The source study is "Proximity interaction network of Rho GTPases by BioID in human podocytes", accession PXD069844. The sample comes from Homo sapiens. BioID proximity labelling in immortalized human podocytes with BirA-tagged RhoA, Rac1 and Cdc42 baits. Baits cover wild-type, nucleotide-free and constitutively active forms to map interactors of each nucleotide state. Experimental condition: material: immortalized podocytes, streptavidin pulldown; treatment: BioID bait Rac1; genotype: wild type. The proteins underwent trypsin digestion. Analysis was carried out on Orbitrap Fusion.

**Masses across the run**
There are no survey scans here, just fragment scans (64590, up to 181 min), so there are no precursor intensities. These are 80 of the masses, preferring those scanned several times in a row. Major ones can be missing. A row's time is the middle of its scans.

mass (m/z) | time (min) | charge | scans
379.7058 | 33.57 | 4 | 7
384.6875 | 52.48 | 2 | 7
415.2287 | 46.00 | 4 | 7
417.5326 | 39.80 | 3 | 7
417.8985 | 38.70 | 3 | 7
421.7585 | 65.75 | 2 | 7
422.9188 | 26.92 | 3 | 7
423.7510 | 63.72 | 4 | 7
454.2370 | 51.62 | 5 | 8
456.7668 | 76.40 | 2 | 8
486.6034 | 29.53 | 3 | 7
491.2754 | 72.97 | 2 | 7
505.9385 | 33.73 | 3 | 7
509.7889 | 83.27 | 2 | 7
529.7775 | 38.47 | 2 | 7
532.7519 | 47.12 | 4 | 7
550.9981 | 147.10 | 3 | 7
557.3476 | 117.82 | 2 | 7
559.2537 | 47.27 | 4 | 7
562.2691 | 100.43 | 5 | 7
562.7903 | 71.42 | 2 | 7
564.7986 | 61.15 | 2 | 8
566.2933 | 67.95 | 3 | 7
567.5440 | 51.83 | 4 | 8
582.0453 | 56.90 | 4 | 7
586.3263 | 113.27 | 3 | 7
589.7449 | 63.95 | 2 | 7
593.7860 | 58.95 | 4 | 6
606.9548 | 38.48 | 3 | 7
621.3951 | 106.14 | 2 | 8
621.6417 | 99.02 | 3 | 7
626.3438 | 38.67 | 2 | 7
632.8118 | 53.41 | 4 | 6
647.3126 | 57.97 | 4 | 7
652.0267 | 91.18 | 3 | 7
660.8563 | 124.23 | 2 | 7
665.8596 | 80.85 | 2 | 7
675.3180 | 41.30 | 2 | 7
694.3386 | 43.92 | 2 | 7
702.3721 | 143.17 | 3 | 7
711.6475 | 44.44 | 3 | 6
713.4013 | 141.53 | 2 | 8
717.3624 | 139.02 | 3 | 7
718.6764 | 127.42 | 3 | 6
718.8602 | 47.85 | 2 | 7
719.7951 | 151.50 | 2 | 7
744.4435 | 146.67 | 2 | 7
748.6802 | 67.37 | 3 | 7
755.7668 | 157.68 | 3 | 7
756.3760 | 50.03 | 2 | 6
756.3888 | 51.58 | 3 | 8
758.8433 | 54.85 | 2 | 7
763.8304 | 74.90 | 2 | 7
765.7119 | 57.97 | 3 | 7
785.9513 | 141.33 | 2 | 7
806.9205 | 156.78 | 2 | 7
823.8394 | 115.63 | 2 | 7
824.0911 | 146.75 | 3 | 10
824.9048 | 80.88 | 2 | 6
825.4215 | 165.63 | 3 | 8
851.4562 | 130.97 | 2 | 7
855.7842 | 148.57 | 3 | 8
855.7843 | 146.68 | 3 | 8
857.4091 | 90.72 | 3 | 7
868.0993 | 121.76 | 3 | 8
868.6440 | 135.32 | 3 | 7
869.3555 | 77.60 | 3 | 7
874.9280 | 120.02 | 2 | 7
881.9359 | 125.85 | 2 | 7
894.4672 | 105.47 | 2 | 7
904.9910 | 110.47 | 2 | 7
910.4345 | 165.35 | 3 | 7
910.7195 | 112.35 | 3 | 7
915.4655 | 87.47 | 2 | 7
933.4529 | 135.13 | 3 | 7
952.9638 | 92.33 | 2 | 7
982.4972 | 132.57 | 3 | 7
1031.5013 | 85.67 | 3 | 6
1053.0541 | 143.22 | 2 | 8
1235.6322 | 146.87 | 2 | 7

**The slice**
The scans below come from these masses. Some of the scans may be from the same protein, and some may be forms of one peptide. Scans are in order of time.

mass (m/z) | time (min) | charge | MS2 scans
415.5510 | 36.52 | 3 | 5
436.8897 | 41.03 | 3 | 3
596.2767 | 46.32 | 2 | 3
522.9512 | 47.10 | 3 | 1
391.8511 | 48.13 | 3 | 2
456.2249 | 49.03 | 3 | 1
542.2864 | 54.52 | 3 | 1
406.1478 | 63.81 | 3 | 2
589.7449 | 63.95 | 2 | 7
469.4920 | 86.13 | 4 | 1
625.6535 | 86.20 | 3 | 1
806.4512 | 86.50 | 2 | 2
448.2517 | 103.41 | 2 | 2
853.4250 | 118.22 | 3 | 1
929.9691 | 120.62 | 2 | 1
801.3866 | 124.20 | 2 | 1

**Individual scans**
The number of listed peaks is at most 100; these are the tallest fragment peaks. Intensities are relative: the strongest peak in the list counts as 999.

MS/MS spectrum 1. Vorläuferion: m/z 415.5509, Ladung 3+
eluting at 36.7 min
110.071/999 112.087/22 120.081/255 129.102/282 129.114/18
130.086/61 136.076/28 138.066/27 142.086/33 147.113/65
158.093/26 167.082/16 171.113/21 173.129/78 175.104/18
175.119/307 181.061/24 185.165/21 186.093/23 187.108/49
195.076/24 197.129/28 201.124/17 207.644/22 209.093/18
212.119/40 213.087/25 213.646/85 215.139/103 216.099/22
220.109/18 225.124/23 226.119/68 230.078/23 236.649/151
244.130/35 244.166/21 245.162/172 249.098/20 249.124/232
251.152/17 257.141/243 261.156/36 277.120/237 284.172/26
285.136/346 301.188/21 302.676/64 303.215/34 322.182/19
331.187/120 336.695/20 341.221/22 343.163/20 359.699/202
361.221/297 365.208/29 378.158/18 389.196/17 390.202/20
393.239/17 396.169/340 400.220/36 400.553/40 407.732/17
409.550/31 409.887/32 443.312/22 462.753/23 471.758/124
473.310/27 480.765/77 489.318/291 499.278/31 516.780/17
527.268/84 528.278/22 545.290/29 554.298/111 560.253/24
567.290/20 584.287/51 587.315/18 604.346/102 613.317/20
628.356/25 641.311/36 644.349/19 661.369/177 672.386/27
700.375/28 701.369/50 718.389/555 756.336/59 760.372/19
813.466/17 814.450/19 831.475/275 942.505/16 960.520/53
Fragment ions:
m/z 175.119: y1 +R
m/z 361.221: y2 +K[Carboxymethyl]
m/z 489.318: y3 +K
m/z 245.162: y3²⁺
m/z 604.346: y4 +D
m/z 302.676: y4²⁺
m/z 661.369: y5 +G
m/z 331.187: y5²⁺
m/z 718.389: y6 +G
m/z 359.699: y6²⁺
m/z 831.475: y7 +L
m/z 960.520: y8 +E
m/z 480.765: y8²⁺
m/z 554.298: y9²⁺ +F
m/z 285.136: b2 +HF
m/z 527.268: b4 +EL
m/z 584.287: b5 +G
m/z 641.311: b6 +G
m/z 756.336: b7 +D
m/z 158.093: y1-NH3
m/z 236.649: y3-NH3²⁺
m/z 587.315: y4-NH3
m/z 322.182: y5-H2O²⁺
m/z 700.375: y6-H2O
m/z 701.369: y6-NH3
m/z 813.466: y7-H2O
m/z 814.450: y7-NH3
m/z 407.732: y7-NH3²⁺
m/z 942.505: y8-H2O
m/z 471.758: y8-H2O²⁺
m/z 545.290: y9-H2O²⁺
m/z 396.169: b3-H2O
m/z 257.141: a2
m/z 613.317: a6
m/z 409.550: parent-H2O³⁺
m/z 171.113: int. LG
m/z 230.078: int. GGD
m/z 244.130: int. DK
m/z 249.124: int. FE-CO
m/z 277.120: int. FE
m/z 343.163: int. LGGD
m/z 390.202: int. FEL
m/z 110.071: imm H
m/z 112.087: imm R-NH3
m/z 120.081: imm F
m/z 129.114: imm R
m/z 409.887: parent-H2O³⁺ isotope
Candidate: HFELGGDKK[Carboxymethyl]R
Reliability: 45%
Other candidates: HFELGGDK[Carboxymethyl]KR - 30%
Protein: Large ribosomal subunit protein eL42 (RPL36A, P83881) (or a close relative), if the peptide is right

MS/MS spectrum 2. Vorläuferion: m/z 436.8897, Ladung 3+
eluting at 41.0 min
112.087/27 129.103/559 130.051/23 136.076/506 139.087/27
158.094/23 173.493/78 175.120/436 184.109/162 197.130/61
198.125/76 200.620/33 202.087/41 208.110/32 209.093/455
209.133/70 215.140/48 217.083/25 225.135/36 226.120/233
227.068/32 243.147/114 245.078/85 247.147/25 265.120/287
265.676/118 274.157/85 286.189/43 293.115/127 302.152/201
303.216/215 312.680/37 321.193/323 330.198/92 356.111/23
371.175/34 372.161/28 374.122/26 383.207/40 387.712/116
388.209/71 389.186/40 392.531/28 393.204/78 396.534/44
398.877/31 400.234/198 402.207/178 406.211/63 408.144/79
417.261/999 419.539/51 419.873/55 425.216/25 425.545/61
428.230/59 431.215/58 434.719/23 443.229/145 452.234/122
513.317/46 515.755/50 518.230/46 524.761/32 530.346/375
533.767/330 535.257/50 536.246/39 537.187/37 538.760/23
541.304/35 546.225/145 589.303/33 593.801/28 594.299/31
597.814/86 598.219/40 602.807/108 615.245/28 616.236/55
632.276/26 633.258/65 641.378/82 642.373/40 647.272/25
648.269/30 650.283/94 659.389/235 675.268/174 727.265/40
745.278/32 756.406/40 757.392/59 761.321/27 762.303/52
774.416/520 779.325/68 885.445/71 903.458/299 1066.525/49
Fragment ions:
m/z 175.120: y1 +R
m/z 303.216: y2 +K
m/z 417.261: y3 +N
m/z 209.133: y3²⁺
m/z 530.346: y4 +I
m/z 265.676: y4²⁺
m/z 659.389: y5 +E
m/z 330.198: y5²⁺
m/z 774.416: y6 +D
m/z 387.712: y6²⁺
m/z 903.458: y7 +E
m/z 452.234: y7²⁺
m/z 1066.525: y8 +Y
m/z 533.767: y8²⁺
m/z 597.814: y9²⁺ +K
m/z 398.877: y9³⁺
m/z 243.147: b2 +NK
m/z 406.211: b3 +Y
m/z 535.257: b4 +E
m/z 650.283: b5 +D
m/z 779.325: b6 +E
m/z 158.094: y1-NH3
m/z 286.189: y2-NH3
m/z 400.234: y3-NH3
m/z 200.620: y3-NH3²⁺
m/z 513.317: y4-NH3
m/z 641.378: y5-H2O
m/z 321.193: y5-H2O²⁺
m/z 756.406: y6-H2O
m/z 757.392: y6-NH3
m/z 885.445: y7-H2O
m/z 443.229: y7-H2O²⁺
m/z 524.761: y8-H2O²⁺
m/z 589.303: y9-NH3²⁺
m/z 225.135: b2-H2O
m/z 226.120: b2-NH3
m/z 389.186: b3-NH3
m/z 518.230: b4-NH3
m/z 632.276: b5-H2O
m/z 633.258: b5-NH3
m/z 761.321: b6-H2O
m/z 762.303: b6-NH3
m/z 431.215: parent-NH3³⁺
m/z 217.083: int. ED-CO
m/z 227.068: int. ED-H2O
m/z 245.078: int. ED
m/z 265.120: int. YE-CO
m/z 293.115: int. YE
m/z 356.111: int. EDE-H2O
m/z 374.122: int. EDE
m/z 408.144: int. YED
m/z 537.187: int. YEDE
m/z 112.087: imm R-NH3
m/z 136.076: imm Y
Candidate: NKYEDEINKR
Reliability: 99%
Protein: Keratin, type II cytoskeletal 1 (KRT1, P04264) (or a close relative), a common contaminant

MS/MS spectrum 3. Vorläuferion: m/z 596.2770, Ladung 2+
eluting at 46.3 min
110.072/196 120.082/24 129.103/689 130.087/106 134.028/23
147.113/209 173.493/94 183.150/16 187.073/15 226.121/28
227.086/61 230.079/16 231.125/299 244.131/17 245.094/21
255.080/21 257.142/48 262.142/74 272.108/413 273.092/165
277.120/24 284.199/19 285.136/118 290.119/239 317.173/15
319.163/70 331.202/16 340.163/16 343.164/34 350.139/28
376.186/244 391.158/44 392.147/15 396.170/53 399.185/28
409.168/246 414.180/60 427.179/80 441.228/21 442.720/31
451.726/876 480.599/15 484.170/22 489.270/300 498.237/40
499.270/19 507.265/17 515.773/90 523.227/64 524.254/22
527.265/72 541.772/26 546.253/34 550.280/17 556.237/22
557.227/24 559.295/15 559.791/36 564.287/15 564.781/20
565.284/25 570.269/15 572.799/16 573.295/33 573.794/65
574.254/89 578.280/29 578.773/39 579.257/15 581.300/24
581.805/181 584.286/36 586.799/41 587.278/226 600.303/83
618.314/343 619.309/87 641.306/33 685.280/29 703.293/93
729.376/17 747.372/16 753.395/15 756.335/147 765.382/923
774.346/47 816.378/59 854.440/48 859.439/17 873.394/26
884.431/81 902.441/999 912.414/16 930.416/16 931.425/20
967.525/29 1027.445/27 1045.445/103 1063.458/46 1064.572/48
Fragment ions:
m/z 147.113: y1 +K
m/z 262.142: y2 +D
m/z 319.163: y3 +G
m/z 376.186: y4 +G
m/z 489.270: y5 +L
m/z 618.314: y6 +E
m/z 765.382: y7 +F
m/z 902.441: y8 +H
m/z 451.726: y8²⁺
m/z 515.773: y9²⁺ +K
m/z 290.119: b2 +C[Carboxymethyl]K
m/z 427.179: b3 +H
m/z 574.254: b4 +F
m/z 703.293: b5 +E
m/z 816.378: b6 +L
m/z 873.394: b7 +G
m/z 930.416: b8 +G
m/z 1045.445: b9 +D
m/z 523.227: b9²⁺
m/z 129.103: y1-H2O
m/z 130.087: y1-NH3
m/z 244.131: y2-H2O
m/z 600.303: y6-H2O
m/z 747.372: y7-H2O
m/z 884.431: y8-H2O
m/z 442.720: y8-H2O²⁺
m/z 507.265: y9-NH3²⁺
m/z 272.108: b2-H2O
m/z 273.092: b2-NH3
m/z 409.168: b3-H2O
m/z 556.237: b4-H2O
m/z 557.227: b4-NH3
m/z 685.280: b5-H2O
m/z 912.414: b8-H2O
m/z 1027.445: b9-H2O
m/z 134.028: a1
m/z 399.185: a3
m/z 546.253: a4
m/z 587.278: parent-H2O²⁺
m/z 230.079: int. GGD
m/z 257.142: int. HF-CO
m/z 277.120: int. FE
m/z 285.136: int. HF
m/z 343.164: int. LGGD
m/z 396.170: int. HFE-H2O
m/z 414.180: int. HFE
m/z 527.265: int. HFEL
m/z 110.072: imm H
m/z 120.082: imm F
Candidate: C[Carboxymethyl]KHFELGGDK
Reliability: 99%
Protein: Large ribosomal subunit protein eL42 (RPL36A, P83881) (or a close relative)

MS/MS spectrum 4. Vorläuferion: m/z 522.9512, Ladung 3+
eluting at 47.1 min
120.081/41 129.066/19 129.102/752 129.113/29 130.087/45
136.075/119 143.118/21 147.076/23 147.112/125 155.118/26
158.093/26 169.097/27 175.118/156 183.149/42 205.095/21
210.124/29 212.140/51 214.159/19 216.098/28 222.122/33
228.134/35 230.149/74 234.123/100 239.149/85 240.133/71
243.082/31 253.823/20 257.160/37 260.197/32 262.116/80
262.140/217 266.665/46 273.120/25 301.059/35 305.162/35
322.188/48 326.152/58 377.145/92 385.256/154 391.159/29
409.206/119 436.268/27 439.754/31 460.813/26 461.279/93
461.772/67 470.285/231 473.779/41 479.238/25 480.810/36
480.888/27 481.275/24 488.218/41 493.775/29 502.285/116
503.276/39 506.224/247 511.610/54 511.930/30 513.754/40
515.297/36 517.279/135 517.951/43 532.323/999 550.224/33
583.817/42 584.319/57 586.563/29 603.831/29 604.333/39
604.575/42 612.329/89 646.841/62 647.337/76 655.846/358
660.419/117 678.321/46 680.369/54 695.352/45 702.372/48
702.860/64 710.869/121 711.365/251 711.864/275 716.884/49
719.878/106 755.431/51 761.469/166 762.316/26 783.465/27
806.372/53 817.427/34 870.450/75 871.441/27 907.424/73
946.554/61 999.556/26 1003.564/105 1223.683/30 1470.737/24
Fragment ions:
m/z 175.118: y1 +R
m/z 322.188: y2 +F
m/z 532.323: y4 +PI
m/z 266.665: y4²⁺
m/z 660.419: y5 +K
m/z 761.469: y6 +T
m/z 946.554: y8 +GQ
m/z 473.779: y8²⁺
m/z 1003.564: y9 +G
m/z 502.285: y9²⁺
m/z 583.817: y10²⁺ +Y
m/z 612.329: y11²⁺ +G
m/z 655.846: y12²⁺ +S
m/z 719.878: y13²⁺ +Q
m/z 257.160: b2 +KQ
m/z 678.321: b7
m/z 806.372: b8 +Q
m/z 907.424: b9 +T
m/z 158.093: y1-NH3
m/z 305.162: y2-NH3
m/z 515.297: y4-NH3
m/z 436.268: y7-H2O²⁺
m/z 493.775: y9-NH3²⁺
m/z 646.841: y12-H2O²⁺
m/z 647.337: y12-NH3²⁺
m/z 710.869: y13-H2O²⁺
m/z 711.365: y13-NH3²⁺
m/z 239.149: b2-H2O
m/z 240.133: b2-NH3
m/z 120.081: b2-H2O²⁺
m/z 517.279: parent-NH3³⁺
m/z 212.140: int. TK-H2O
m/z 216.098: int. QS
m/z 230.149: int. TK
m/z 273.120: int. QSG
m/z 129.113: imm R
m/z 136.075: imm Y
m/z 584.319: y10²⁺ isotope
m/z 711.864: y13-NH3²⁺ isotope
Candidate: KQSGYGGQTKPIFR
Reliability: 99%
Protein: Large ribosomal subunit protein eL42 (RPL36A, P83881) (or a close relative)

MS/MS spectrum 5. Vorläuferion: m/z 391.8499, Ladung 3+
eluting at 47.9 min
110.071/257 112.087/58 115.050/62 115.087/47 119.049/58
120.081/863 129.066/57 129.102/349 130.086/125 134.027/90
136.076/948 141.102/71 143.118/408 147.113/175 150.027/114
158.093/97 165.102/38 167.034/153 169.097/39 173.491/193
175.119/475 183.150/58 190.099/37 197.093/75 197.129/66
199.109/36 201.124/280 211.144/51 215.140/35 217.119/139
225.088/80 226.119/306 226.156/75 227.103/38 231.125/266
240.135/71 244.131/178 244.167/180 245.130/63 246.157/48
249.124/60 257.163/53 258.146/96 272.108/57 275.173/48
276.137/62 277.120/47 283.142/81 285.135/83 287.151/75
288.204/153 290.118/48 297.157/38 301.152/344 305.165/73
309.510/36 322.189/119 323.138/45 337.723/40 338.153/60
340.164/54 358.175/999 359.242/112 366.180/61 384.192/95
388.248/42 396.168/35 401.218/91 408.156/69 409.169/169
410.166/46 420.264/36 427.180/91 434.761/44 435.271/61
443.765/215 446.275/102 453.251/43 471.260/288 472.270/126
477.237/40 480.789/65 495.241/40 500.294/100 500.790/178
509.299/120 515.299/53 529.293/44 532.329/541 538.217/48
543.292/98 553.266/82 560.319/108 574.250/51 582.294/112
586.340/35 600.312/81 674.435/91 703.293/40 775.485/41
Relative to scan 3, the neutral mass is about 18.01 Da lighter. Shared peaks include scan 3's b2, b3, b4, b5 and y1. Shifted by that mass: that scan's y2 to 244.131, y3 to 301.152, y4 to 358.175, y5 to 471.260.
Fragment ions:
m/z 147.113: y1 +K
m/z 244.131: y2 +D[Dehydrated]
m/z 301.152: y3 +G
m/z 358.175: y4 +G
m/z 471.260: y5 +L
m/z 290.118: b2 +C[Carboxymethyl]K
m/z 427.180: b3 +H
m/z 574.250: b4 +F
m/z 703.293: b5 +E
m/z 129.102: y1-H2O
m/z 130.086: y1-NH3
m/z 226.119: y2-H2O
m/z 227.103: y2-NH3
m/z 283.142: y3-H2O
m/z 340.164: y4-H2O
m/z 453.251: y5-H2O
m/z 582.294: y6-H2O
m/z 272.108: b2-H2O
m/z 409.169: b3-H2O
m/z 134.027: a1
m/z 110.071: imm H
m/z 120.081: imm F
Candidate: C[Carboxymethyl]KHFELGGD[Dehydrated]K
Reliability: 90%
Protein: Large ribosomal subunit protein eL42 (RPL36A, P83881) (or a close relative)

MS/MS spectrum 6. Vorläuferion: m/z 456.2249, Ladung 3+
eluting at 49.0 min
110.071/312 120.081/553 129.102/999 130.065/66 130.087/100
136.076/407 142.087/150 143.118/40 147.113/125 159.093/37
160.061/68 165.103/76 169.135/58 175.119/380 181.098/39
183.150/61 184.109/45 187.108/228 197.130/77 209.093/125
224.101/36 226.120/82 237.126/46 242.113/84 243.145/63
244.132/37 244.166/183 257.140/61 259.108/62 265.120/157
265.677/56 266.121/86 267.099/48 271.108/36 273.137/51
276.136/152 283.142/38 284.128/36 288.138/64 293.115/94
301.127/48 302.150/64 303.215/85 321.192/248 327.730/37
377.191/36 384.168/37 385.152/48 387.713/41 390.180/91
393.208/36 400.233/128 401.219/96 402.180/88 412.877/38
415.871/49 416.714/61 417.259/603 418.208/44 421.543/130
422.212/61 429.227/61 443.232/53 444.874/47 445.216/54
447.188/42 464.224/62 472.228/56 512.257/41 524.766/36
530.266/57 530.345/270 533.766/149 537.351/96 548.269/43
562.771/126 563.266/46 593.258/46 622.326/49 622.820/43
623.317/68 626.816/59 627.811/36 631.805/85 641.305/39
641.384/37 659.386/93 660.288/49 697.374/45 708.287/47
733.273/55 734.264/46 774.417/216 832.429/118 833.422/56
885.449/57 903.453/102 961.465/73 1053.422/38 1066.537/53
Relative to scan 2, this peptide measures about 58.01 Da heavier. Shared peaks include that scan's y4, y4²⁺, y5, y6, y6²⁺, y7, y8 and y8²⁺. Moved by the same mass, divided by the ion's charge: that scan's b3 to 464.224, b4 to 593.258, b5 to 708.287, y9²⁺ to 626.816.
Fragment ions:
m/z 175.119: y1 +R
m/z 303.215: y2 +K
m/z 417.259: y3 +N
m/z 530.345: y4 +I
m/z 265.677: y4²⁺
m/z 659.386: y5 +E
m/z 774.417: y6 +D
m/z 387.713: y6²⁺
m/z 903.453: y7 +E
m/z 1066.537: y8 +Y
m/z 533.766: y8²⁺
m/z 626.816: y9²⁺ +K[Carboxymethyl]
m/z 464.224: b3 +NK[Carboxymethyl]Y
m/z 593.258: b4 +E
m/z 708.287: b5 +D
m/z 400.233: y3-NH3
m/z 641.384: y5-H2O
m/z 321.192: y5-H2O²⁺
m/z 885.449: y7-H2O
m/z 443.232: y7-H2O²⁺
m/z 524.766: y8-H2O²⁺
m/z 283.142: b2-H2O
m/z 284.128: b2-NH3
m/z 447.188: b3-NH3
m/z 224.101: b3-NH3²⁺
m/z 136.076: imm Y
Candidate: NK[Carboxymethyl]YEDEINKR
Reliability: 70%
Protein: Keratin, type II cytoskeletal 1 (KRT1, P04264) (or a close relative), a common contaminant, if the peptide is right

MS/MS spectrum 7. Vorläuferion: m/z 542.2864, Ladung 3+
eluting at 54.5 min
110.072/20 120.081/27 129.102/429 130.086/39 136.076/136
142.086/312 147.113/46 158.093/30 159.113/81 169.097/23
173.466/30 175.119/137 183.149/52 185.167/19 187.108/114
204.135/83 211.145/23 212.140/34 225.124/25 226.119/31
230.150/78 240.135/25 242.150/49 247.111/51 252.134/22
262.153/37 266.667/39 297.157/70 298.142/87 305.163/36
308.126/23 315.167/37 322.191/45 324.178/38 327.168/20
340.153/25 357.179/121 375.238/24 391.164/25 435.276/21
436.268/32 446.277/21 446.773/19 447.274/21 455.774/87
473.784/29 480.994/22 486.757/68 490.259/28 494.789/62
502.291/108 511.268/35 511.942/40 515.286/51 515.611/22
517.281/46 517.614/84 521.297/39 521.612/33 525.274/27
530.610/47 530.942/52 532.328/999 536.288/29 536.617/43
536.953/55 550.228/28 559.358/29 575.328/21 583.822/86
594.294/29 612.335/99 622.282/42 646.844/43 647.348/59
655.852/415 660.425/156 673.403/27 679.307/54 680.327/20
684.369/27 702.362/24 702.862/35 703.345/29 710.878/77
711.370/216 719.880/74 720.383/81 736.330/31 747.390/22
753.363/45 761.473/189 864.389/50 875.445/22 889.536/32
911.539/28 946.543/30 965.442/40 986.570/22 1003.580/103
Relative to scan 4, the neutral mass is about 58.01 Da heavier. Shared peaks include that scan's y8, y8²⁺, y9, y9²⁺, y10²⁺, y11²⁺, y12²⁺ and y13²⁺. Shifted by that mass: that scan's b2 to 315.167, b7 to 736.330, b8 to 864.389, b9 to 965.442.
Fragment ions:
m/z 175.119: y1 +R
m/z 322.191: y2 +F
m/z 435.276: y3 +I
m/z 532.328: y4 +P
m/z 266.667: y4²⁺
m/z 660.425: y5 +K
m/z 761.473: y6 +T
m/z 889.536: y7 +Q
m/z 946.543: y8 +G
m/z 473.784: y8²⁺
m/z 1003.580: y9 +G
m/z 502.291: y9²⁺
m/z 583.822: y10²⁺ +Y
m/z 612.335: y11²⁺ +G
m/z 655.852: y12²⁺ +S
m/z 719.880: y13²⁺ +Q
m/z 315.167: b2 +K[Carboxymethyl]Q
m/z 622.282: b5 +SGY
m/z 679.307: b6 +G
m/z 340.153: b6²⁺
m/z 736.330: b7 +G
m/z 864.389: b8 +Q
m/z 965.442: b9 +T
m/z 158.093: y1-NH3
m/z 305.163: y2-NH3
m/z 436.268: y7-H2O²⁺
m/z 646.844: y12-H2O²⁺
m/z 647.348: y12-NH3²⁺
m/z 710.878: y13-H2O²⁺
m/z 711.370: y13-NH3²⁺
m/z 297.157: b2-H2O
m/z 298.142: b2-NH3
m/z 159.113: a1
m/z 594.294: a5
m/z 536.288: parent-H2O³⁺
m/z 536.617: parent-NH3³⁺
m/z 183.149: int. PI-CO
m/z 211.145: int. PI
m/z 212.140: int. TK-H2O
m/z 230.150: int. TK
m/z 308.126: int. SGY
m/z 120.081: imm F
m/z 136.076: imm Y
m/z 536.953: parent-NH3³⁺ isotope
m/z 720.383: y13²⁺ isotope
Candidate: K[Carboxymethyl]QSGYGGQTKPIFR
Reliability: 75%
Protein: Large ribosomal subunit protein eL42 (RPL36A, P83881) (or a close relative), if the peptide is right

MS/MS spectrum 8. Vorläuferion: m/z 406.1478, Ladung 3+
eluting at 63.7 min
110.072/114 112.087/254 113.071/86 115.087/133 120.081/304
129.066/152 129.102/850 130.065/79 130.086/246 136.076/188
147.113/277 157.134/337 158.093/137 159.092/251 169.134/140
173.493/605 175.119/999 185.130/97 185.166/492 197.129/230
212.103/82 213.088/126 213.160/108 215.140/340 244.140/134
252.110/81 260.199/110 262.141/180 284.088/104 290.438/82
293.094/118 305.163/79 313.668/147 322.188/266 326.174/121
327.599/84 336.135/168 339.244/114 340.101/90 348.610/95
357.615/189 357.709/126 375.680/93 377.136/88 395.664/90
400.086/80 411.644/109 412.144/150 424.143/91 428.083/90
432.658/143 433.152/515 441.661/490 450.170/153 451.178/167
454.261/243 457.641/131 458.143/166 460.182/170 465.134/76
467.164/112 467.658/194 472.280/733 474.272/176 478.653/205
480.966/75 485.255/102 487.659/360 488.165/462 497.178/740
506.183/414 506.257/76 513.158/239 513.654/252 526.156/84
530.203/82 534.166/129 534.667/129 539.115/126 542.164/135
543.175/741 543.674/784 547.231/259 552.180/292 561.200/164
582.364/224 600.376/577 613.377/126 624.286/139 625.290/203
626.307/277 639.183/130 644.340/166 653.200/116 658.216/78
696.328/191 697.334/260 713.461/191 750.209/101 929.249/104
Fragment ions:
m/z 175.119: y1 +R
m/z 336.135: y2 +C[Carboxymethyl]
m/z 547.231: y4 +PN
m/z 357.615: y5²⁺ +E[Cation:Ca]
m/z 487.659: y7²⁺ +C[Carboxymethyl]V
m/z 552.180: y8²⁺ +E
m/z 158.093: y1-NH3
m/z 433.152: y3-NH3
m/z 530.203: y4-NH3
m/z 348.610: y5-H2O²⁺
m/z 478.653: y7-H2O²⁺
m/z 543.175: y8-H2O²⁺
m/z 215.140: a2
m/z 428.083: int. C[Carboxymethyl]VE[Cation:Ca]
m/z 112.087: imm R-NH3
m/z 543.674: y8-H2O²⁺ isotope
Candidate: LEC[Carboxymethyl]VEPNC[Carboxymethyl]R, carrying a calcium ion in place of two protons (+37.947 Da) at an undetermined site
Reliability: 90%
Protein: Large ribosomal subunit protein eL42 (RPL36A, P83881) (or a close relative)

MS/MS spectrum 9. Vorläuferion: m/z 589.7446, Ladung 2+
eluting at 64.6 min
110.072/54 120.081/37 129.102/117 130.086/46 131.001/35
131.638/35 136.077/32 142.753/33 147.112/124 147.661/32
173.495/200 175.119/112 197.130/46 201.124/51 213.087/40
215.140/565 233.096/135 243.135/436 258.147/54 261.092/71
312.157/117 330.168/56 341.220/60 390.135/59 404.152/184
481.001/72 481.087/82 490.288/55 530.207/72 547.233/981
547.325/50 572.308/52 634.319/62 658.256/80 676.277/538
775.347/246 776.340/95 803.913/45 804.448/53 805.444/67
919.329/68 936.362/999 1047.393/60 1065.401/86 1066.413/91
Fragment ions:
m/z 175.119: y1 +R
m/z 547.233: y4 +PNC[Carboxymethyl]
m/z 676.277: y5 +E
m/z 775.347: y6 +V
m/z 936.362: y7 +C[Carboxymethyl]
m/z 1065.401: y8 +E
m/z 243.135: b2 +LE
m/z 404.152: b3 +C[Carboxymethyl]
m/z 530.207: y4-NH3
m/z 919.329: y7-NH3
m/z 1047.393: y8-H2O
m/z 215.140: a2
m/z 233.096: int. C[Carboxymethyl]V-CO
m/z 261.092: int. C[Carboxymethyl]V
m/z 390.135: int. EC[Carboxymethyl]V
m/z 1066.413: y8 isotope
Candidate: LEC[Carboxymethyl]VEPNC[Carboxymethyl]R
Reliability: 99%
Protein: Large ribosomal subunit protein eL42 (RPL36A, P83881) (or a close relative)

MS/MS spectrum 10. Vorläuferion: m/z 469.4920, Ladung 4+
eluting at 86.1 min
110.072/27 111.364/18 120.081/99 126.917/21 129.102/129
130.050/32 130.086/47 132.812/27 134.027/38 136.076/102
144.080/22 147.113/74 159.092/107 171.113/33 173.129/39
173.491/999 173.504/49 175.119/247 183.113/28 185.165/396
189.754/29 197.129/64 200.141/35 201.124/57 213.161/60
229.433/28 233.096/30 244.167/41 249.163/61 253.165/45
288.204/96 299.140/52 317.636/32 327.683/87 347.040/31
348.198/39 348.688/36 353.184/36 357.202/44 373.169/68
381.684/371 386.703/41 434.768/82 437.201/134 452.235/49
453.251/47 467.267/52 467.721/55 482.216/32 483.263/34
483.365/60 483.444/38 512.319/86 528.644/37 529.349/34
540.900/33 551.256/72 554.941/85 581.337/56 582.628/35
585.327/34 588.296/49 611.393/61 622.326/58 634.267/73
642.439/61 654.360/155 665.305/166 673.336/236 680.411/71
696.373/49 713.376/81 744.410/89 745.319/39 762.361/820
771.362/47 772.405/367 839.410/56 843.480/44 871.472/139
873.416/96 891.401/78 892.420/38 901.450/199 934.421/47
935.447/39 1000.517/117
Fragment ions:
m/z 147.113: y1 +K
m/z 551.256: y4 +C[Carboxymethyl]RS
m/z 665.305: y5 +N
m/z 762.361: y6 +P
m/z 381.684: y6²⁺
m/z 891.401: y7 +E
m/z 554.941: y13³⁺
m/z 213.161: b2 +IV
m/z 129.102: y1-H2O
m/z 130.086: y1-NH3
m/z 373.169: y6-NH3²⁺
m/z 437.201: y7-H2O²⁺
m/z 185.165: a2
m/z 512.319: int. LRLE
Candidate: IVLRLEC[Carboxymethyl]VEPNC[Carboxymethyl]RSK
Reliability: 90%
Protein: Large ribosomal subunit protein eL42 (RPL36A, P83881) (or a close relative)

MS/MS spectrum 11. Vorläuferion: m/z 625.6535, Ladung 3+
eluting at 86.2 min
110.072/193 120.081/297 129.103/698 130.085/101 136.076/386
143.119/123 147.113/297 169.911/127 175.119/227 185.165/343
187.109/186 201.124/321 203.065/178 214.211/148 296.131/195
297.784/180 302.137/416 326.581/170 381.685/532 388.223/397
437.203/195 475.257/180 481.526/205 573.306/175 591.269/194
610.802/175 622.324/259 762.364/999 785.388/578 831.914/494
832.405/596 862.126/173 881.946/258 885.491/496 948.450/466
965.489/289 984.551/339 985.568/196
The same neutral mass as scan 10, in a different charge state and at about the same time. Recurring here: scan 10's y1, y6 and y6²⁺.
Fragment ions:
m/z 147.113: y1 +K
m/z 762.364: y6
m/z 381.685: y6²⁺
m/z 831.914: y13²⁺
m/z 885.491: b7
m/z 984.551: b8 +V
m/z 129.103: y1-H2O
m/z 130.085: y1-NH3
m/z 437.203: y7-H2O²⁺
m/z 185.165: a2
Candidate: IVLRLEC[Carboxymethyl]VEPNC[Carboxymethyl]RSK
Reliability: 90%
Protein: Large ribosomal subunit protein eL42 (RPL36A, P83881) (or a close relative)

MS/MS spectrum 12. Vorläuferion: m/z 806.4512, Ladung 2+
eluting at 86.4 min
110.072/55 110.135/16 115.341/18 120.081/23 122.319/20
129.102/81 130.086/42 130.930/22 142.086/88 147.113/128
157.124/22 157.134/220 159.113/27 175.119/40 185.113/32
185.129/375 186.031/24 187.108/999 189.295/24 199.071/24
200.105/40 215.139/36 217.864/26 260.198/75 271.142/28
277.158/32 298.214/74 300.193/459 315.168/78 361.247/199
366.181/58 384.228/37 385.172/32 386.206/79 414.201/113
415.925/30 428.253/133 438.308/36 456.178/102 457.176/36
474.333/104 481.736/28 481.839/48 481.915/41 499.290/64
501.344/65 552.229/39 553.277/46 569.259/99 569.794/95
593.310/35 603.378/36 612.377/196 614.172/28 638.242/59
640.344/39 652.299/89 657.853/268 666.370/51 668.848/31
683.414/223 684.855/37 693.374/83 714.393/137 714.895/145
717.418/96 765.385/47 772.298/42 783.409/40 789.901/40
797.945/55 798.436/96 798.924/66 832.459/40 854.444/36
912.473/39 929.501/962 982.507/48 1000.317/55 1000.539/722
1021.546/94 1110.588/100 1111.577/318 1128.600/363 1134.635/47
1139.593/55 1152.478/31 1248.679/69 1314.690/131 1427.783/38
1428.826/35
Fragment ions:
m/z 147.113: y1 +K
m/z 260.198: y2 +L
m/z 1000.539: y9
m/z 1314.690: y12 +EKG
m/z 657.853: y12²⁺
m/z 1427.783: y13 +I
m/z 714.393: y13²⁺
m/z 185.129: b2 +LA
m/z 298.214: b3 +I
m/z 612.377: b6 +EKG
m/z 129.102: y1-H2O
m/z 130.086: y1-NH3
m/z 428.253: y4-H2O
m/z 157.134: a2
m/z 797.945: parent-NH3²⁺
m/z 315.168: int. EKG
m/z 714.895: y13²⁺ isotope
Candidate: LAIEKGEQPISADLK
Reliability: 90%
Protein: Son of sevenless homolog 2 (SOS2, Q07890)

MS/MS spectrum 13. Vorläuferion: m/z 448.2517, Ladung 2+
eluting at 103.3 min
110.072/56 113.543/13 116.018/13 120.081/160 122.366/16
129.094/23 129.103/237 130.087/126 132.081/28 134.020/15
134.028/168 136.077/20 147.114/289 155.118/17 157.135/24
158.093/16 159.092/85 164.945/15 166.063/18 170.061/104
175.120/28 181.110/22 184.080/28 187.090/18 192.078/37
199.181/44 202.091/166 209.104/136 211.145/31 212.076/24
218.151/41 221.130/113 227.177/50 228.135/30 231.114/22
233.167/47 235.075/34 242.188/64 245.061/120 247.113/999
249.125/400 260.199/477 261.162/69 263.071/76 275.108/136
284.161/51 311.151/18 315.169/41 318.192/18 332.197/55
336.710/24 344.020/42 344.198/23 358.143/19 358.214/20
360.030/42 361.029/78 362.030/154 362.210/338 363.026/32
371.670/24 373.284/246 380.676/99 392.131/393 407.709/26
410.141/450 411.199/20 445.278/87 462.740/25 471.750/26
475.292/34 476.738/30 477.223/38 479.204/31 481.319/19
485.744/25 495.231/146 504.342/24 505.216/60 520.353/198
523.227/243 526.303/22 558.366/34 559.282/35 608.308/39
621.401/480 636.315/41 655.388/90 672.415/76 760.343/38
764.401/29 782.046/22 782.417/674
Fragment ions:
m/z 147.114: y1 +K
m/z 260.199: y2 +L
m/z 373.284: y3 +I
m/z 520.353: y4 +F
m/z 621.401: y5 +T
m/z 782.417: y6 +C[Carboxymethyl]
m/z 275.108: b2 +LC[Carboxymethyl]
m/z 523.227: b4 +TF
m/z 636.315: b5 +I
m/z 129.103: y1-H2O
m/z 130.087: y1-NH3
m/z 242.188: y2-H2O
m/z 764.401: y6-H2O
m/z 358.143: b3-H2O
m/z 505.216: b4-H2O
m/z 247.113: a2
m/z 495.231: a4
m/z 199.181: int. IL-CO
m/z 221.130: int. TF-CO
m/z 227.177: int. IL
m/z 231.114: int. TF-H2O
m/z 233.167: int. FI-CO
m/z 235.075: int. C[Carboxymethyl]T-CO
m/z 245.061: int. C[Carboxymethyl]T-H2O
m/z 249.125: int. TF
m/z 261.162: int. FI
m/z 263.071: int. C[Carboxymethyl]T
m/z 344.198: int. TFI-H2O
m/z 362.210: int. TFI
m/z 392.131: int. C[Carboxymethyl]TF-H2O
m/z 410.141: int. C[Carboxymethyl]TF
m/z 475.292: int. TFIL
m/z 120.081: imm F
Candidate: LC[Carboxymethyl]TFILK
Reliability: 99%
Protein: Eukaryotic translation initiation factor 5 (EIF5, P55010)

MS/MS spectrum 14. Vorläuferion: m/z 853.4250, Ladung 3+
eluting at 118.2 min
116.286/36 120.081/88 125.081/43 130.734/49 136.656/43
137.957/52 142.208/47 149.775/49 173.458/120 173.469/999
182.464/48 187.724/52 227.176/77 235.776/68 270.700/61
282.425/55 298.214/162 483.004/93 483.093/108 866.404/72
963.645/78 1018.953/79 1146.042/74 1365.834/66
Fragment ions: nothing assigned
Candidate: unassigned

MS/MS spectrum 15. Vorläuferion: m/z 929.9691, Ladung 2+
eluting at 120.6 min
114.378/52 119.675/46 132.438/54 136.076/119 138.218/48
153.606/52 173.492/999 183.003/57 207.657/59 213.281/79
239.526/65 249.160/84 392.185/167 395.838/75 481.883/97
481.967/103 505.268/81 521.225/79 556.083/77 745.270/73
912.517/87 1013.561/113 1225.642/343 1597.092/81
Fragment ions:
m/z 912.517: y8
m/z 1013.561: y9 +T
m/z 1225.642: y11 +PD
m/z 392.185: b3 +YID
m/z 505.268: b4 +L
m/z 249.160: a2
m/z 136.076: imm Y
Candidate: YIDLEPDTPLSPEELK
Reliability: 90%
Protein: Pleckstrin homology domain-containing family A member 6 (PLEKHA6, Q9Y2H5)

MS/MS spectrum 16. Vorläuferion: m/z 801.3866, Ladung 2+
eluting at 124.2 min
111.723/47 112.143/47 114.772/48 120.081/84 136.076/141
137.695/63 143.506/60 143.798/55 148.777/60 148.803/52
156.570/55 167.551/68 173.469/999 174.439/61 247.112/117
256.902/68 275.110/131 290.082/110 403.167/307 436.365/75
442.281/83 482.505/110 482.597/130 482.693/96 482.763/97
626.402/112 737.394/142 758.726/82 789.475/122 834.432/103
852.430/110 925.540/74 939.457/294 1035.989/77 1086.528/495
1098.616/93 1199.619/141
Fragment ions:
m/z 737.394: y6
m/z 852.430: y7 +D
m/z 939.457: y8 +S
m/z 1086.528: y9 +F
m/z 1199.619: y10 +I
m/z 275.110: b2 +LC[Carboxymethyl]
m/z 403.167: b3 +Q
m/z 834.432: y7-H2O
m/z 247.112: a2
m/z 120.081: imm F
m/z 136.076: imm Y
Candidate: LC[Carboxymethyl]QIFSDLNATYR
Reliability: 99%
Protein: U2 snRNP-associated SURP motif-containing protein (U2SURP, O15042)

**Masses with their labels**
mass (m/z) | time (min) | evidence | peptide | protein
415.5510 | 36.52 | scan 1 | HFELGGDKK[Carboxymethyl]R (only a guess) | RPL36A (or a close relative), if the peptide is right
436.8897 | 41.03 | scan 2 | NKYEDEINKR | KRT1 (or a close relative), a contaminant
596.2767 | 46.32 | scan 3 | C[Carboxymethyl]KHFELGGDK | RPL36A (or a close relative)
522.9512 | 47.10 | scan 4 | KQSGYGGQTKPIFR | RPL36A (or a close relative)
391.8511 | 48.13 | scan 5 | C[Carboxymethyl]KHFELGGD[Dehydrated]K | RPL36A (or a close relative)
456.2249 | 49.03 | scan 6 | NK[Carboxymethyl]YEDEINKR (uncertain) | KRT1 (or a close relative), a contaminant, if the peptide is right
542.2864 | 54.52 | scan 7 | K[Carboxymethyl]QSGYGGQTKPIFR (uncertain) | RPL36A (or a close relative), if the peptide is right
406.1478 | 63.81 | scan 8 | LEC[Carboxymethyl]VEPNC[Carboxymethyl]R, carrying a calcium ion in place of two protons (+37.947 Da) at an undetermined site | RPL36A (or a close relative)
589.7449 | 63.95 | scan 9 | LEC[Carboxymethyl]VEPNC[Carboxymethyl]R | RPL36A (or a close relative)
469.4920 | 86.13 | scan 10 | IVLRLEC[Carboxymethyl]VEPNC[Carboxymethyl]RSK | RPL36A (or a close relative)
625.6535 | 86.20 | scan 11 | IVLRLEC[Carboxymethyl]VEPNC[Carboxymethyl]RSK | RPL36A (or a close relative)
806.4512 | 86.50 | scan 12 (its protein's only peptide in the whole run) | LAIEKGEQPISADLK | SOS2 (rests on one peptide)
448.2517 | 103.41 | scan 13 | LC[Carboxymethyl]TFILK | EIF5
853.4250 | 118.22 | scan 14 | not assigned | -
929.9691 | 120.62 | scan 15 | YIDLEPDTPLSPEELK | PLEKHA6
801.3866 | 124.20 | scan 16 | LC[Carboxymethyl]QIFSDLNATYR | U2SURP

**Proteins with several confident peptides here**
- Scans 3, 4, 5, 8, 9, 10 and 11: 4 peptides of Large ribosomal subunit protein eL42 (RPL36A, P83881). These scans cover residues 44-57, 66-80 and 88-97 of its 106 residues. Each could also come from a close relative. Scans 1 and 7 may belong here too.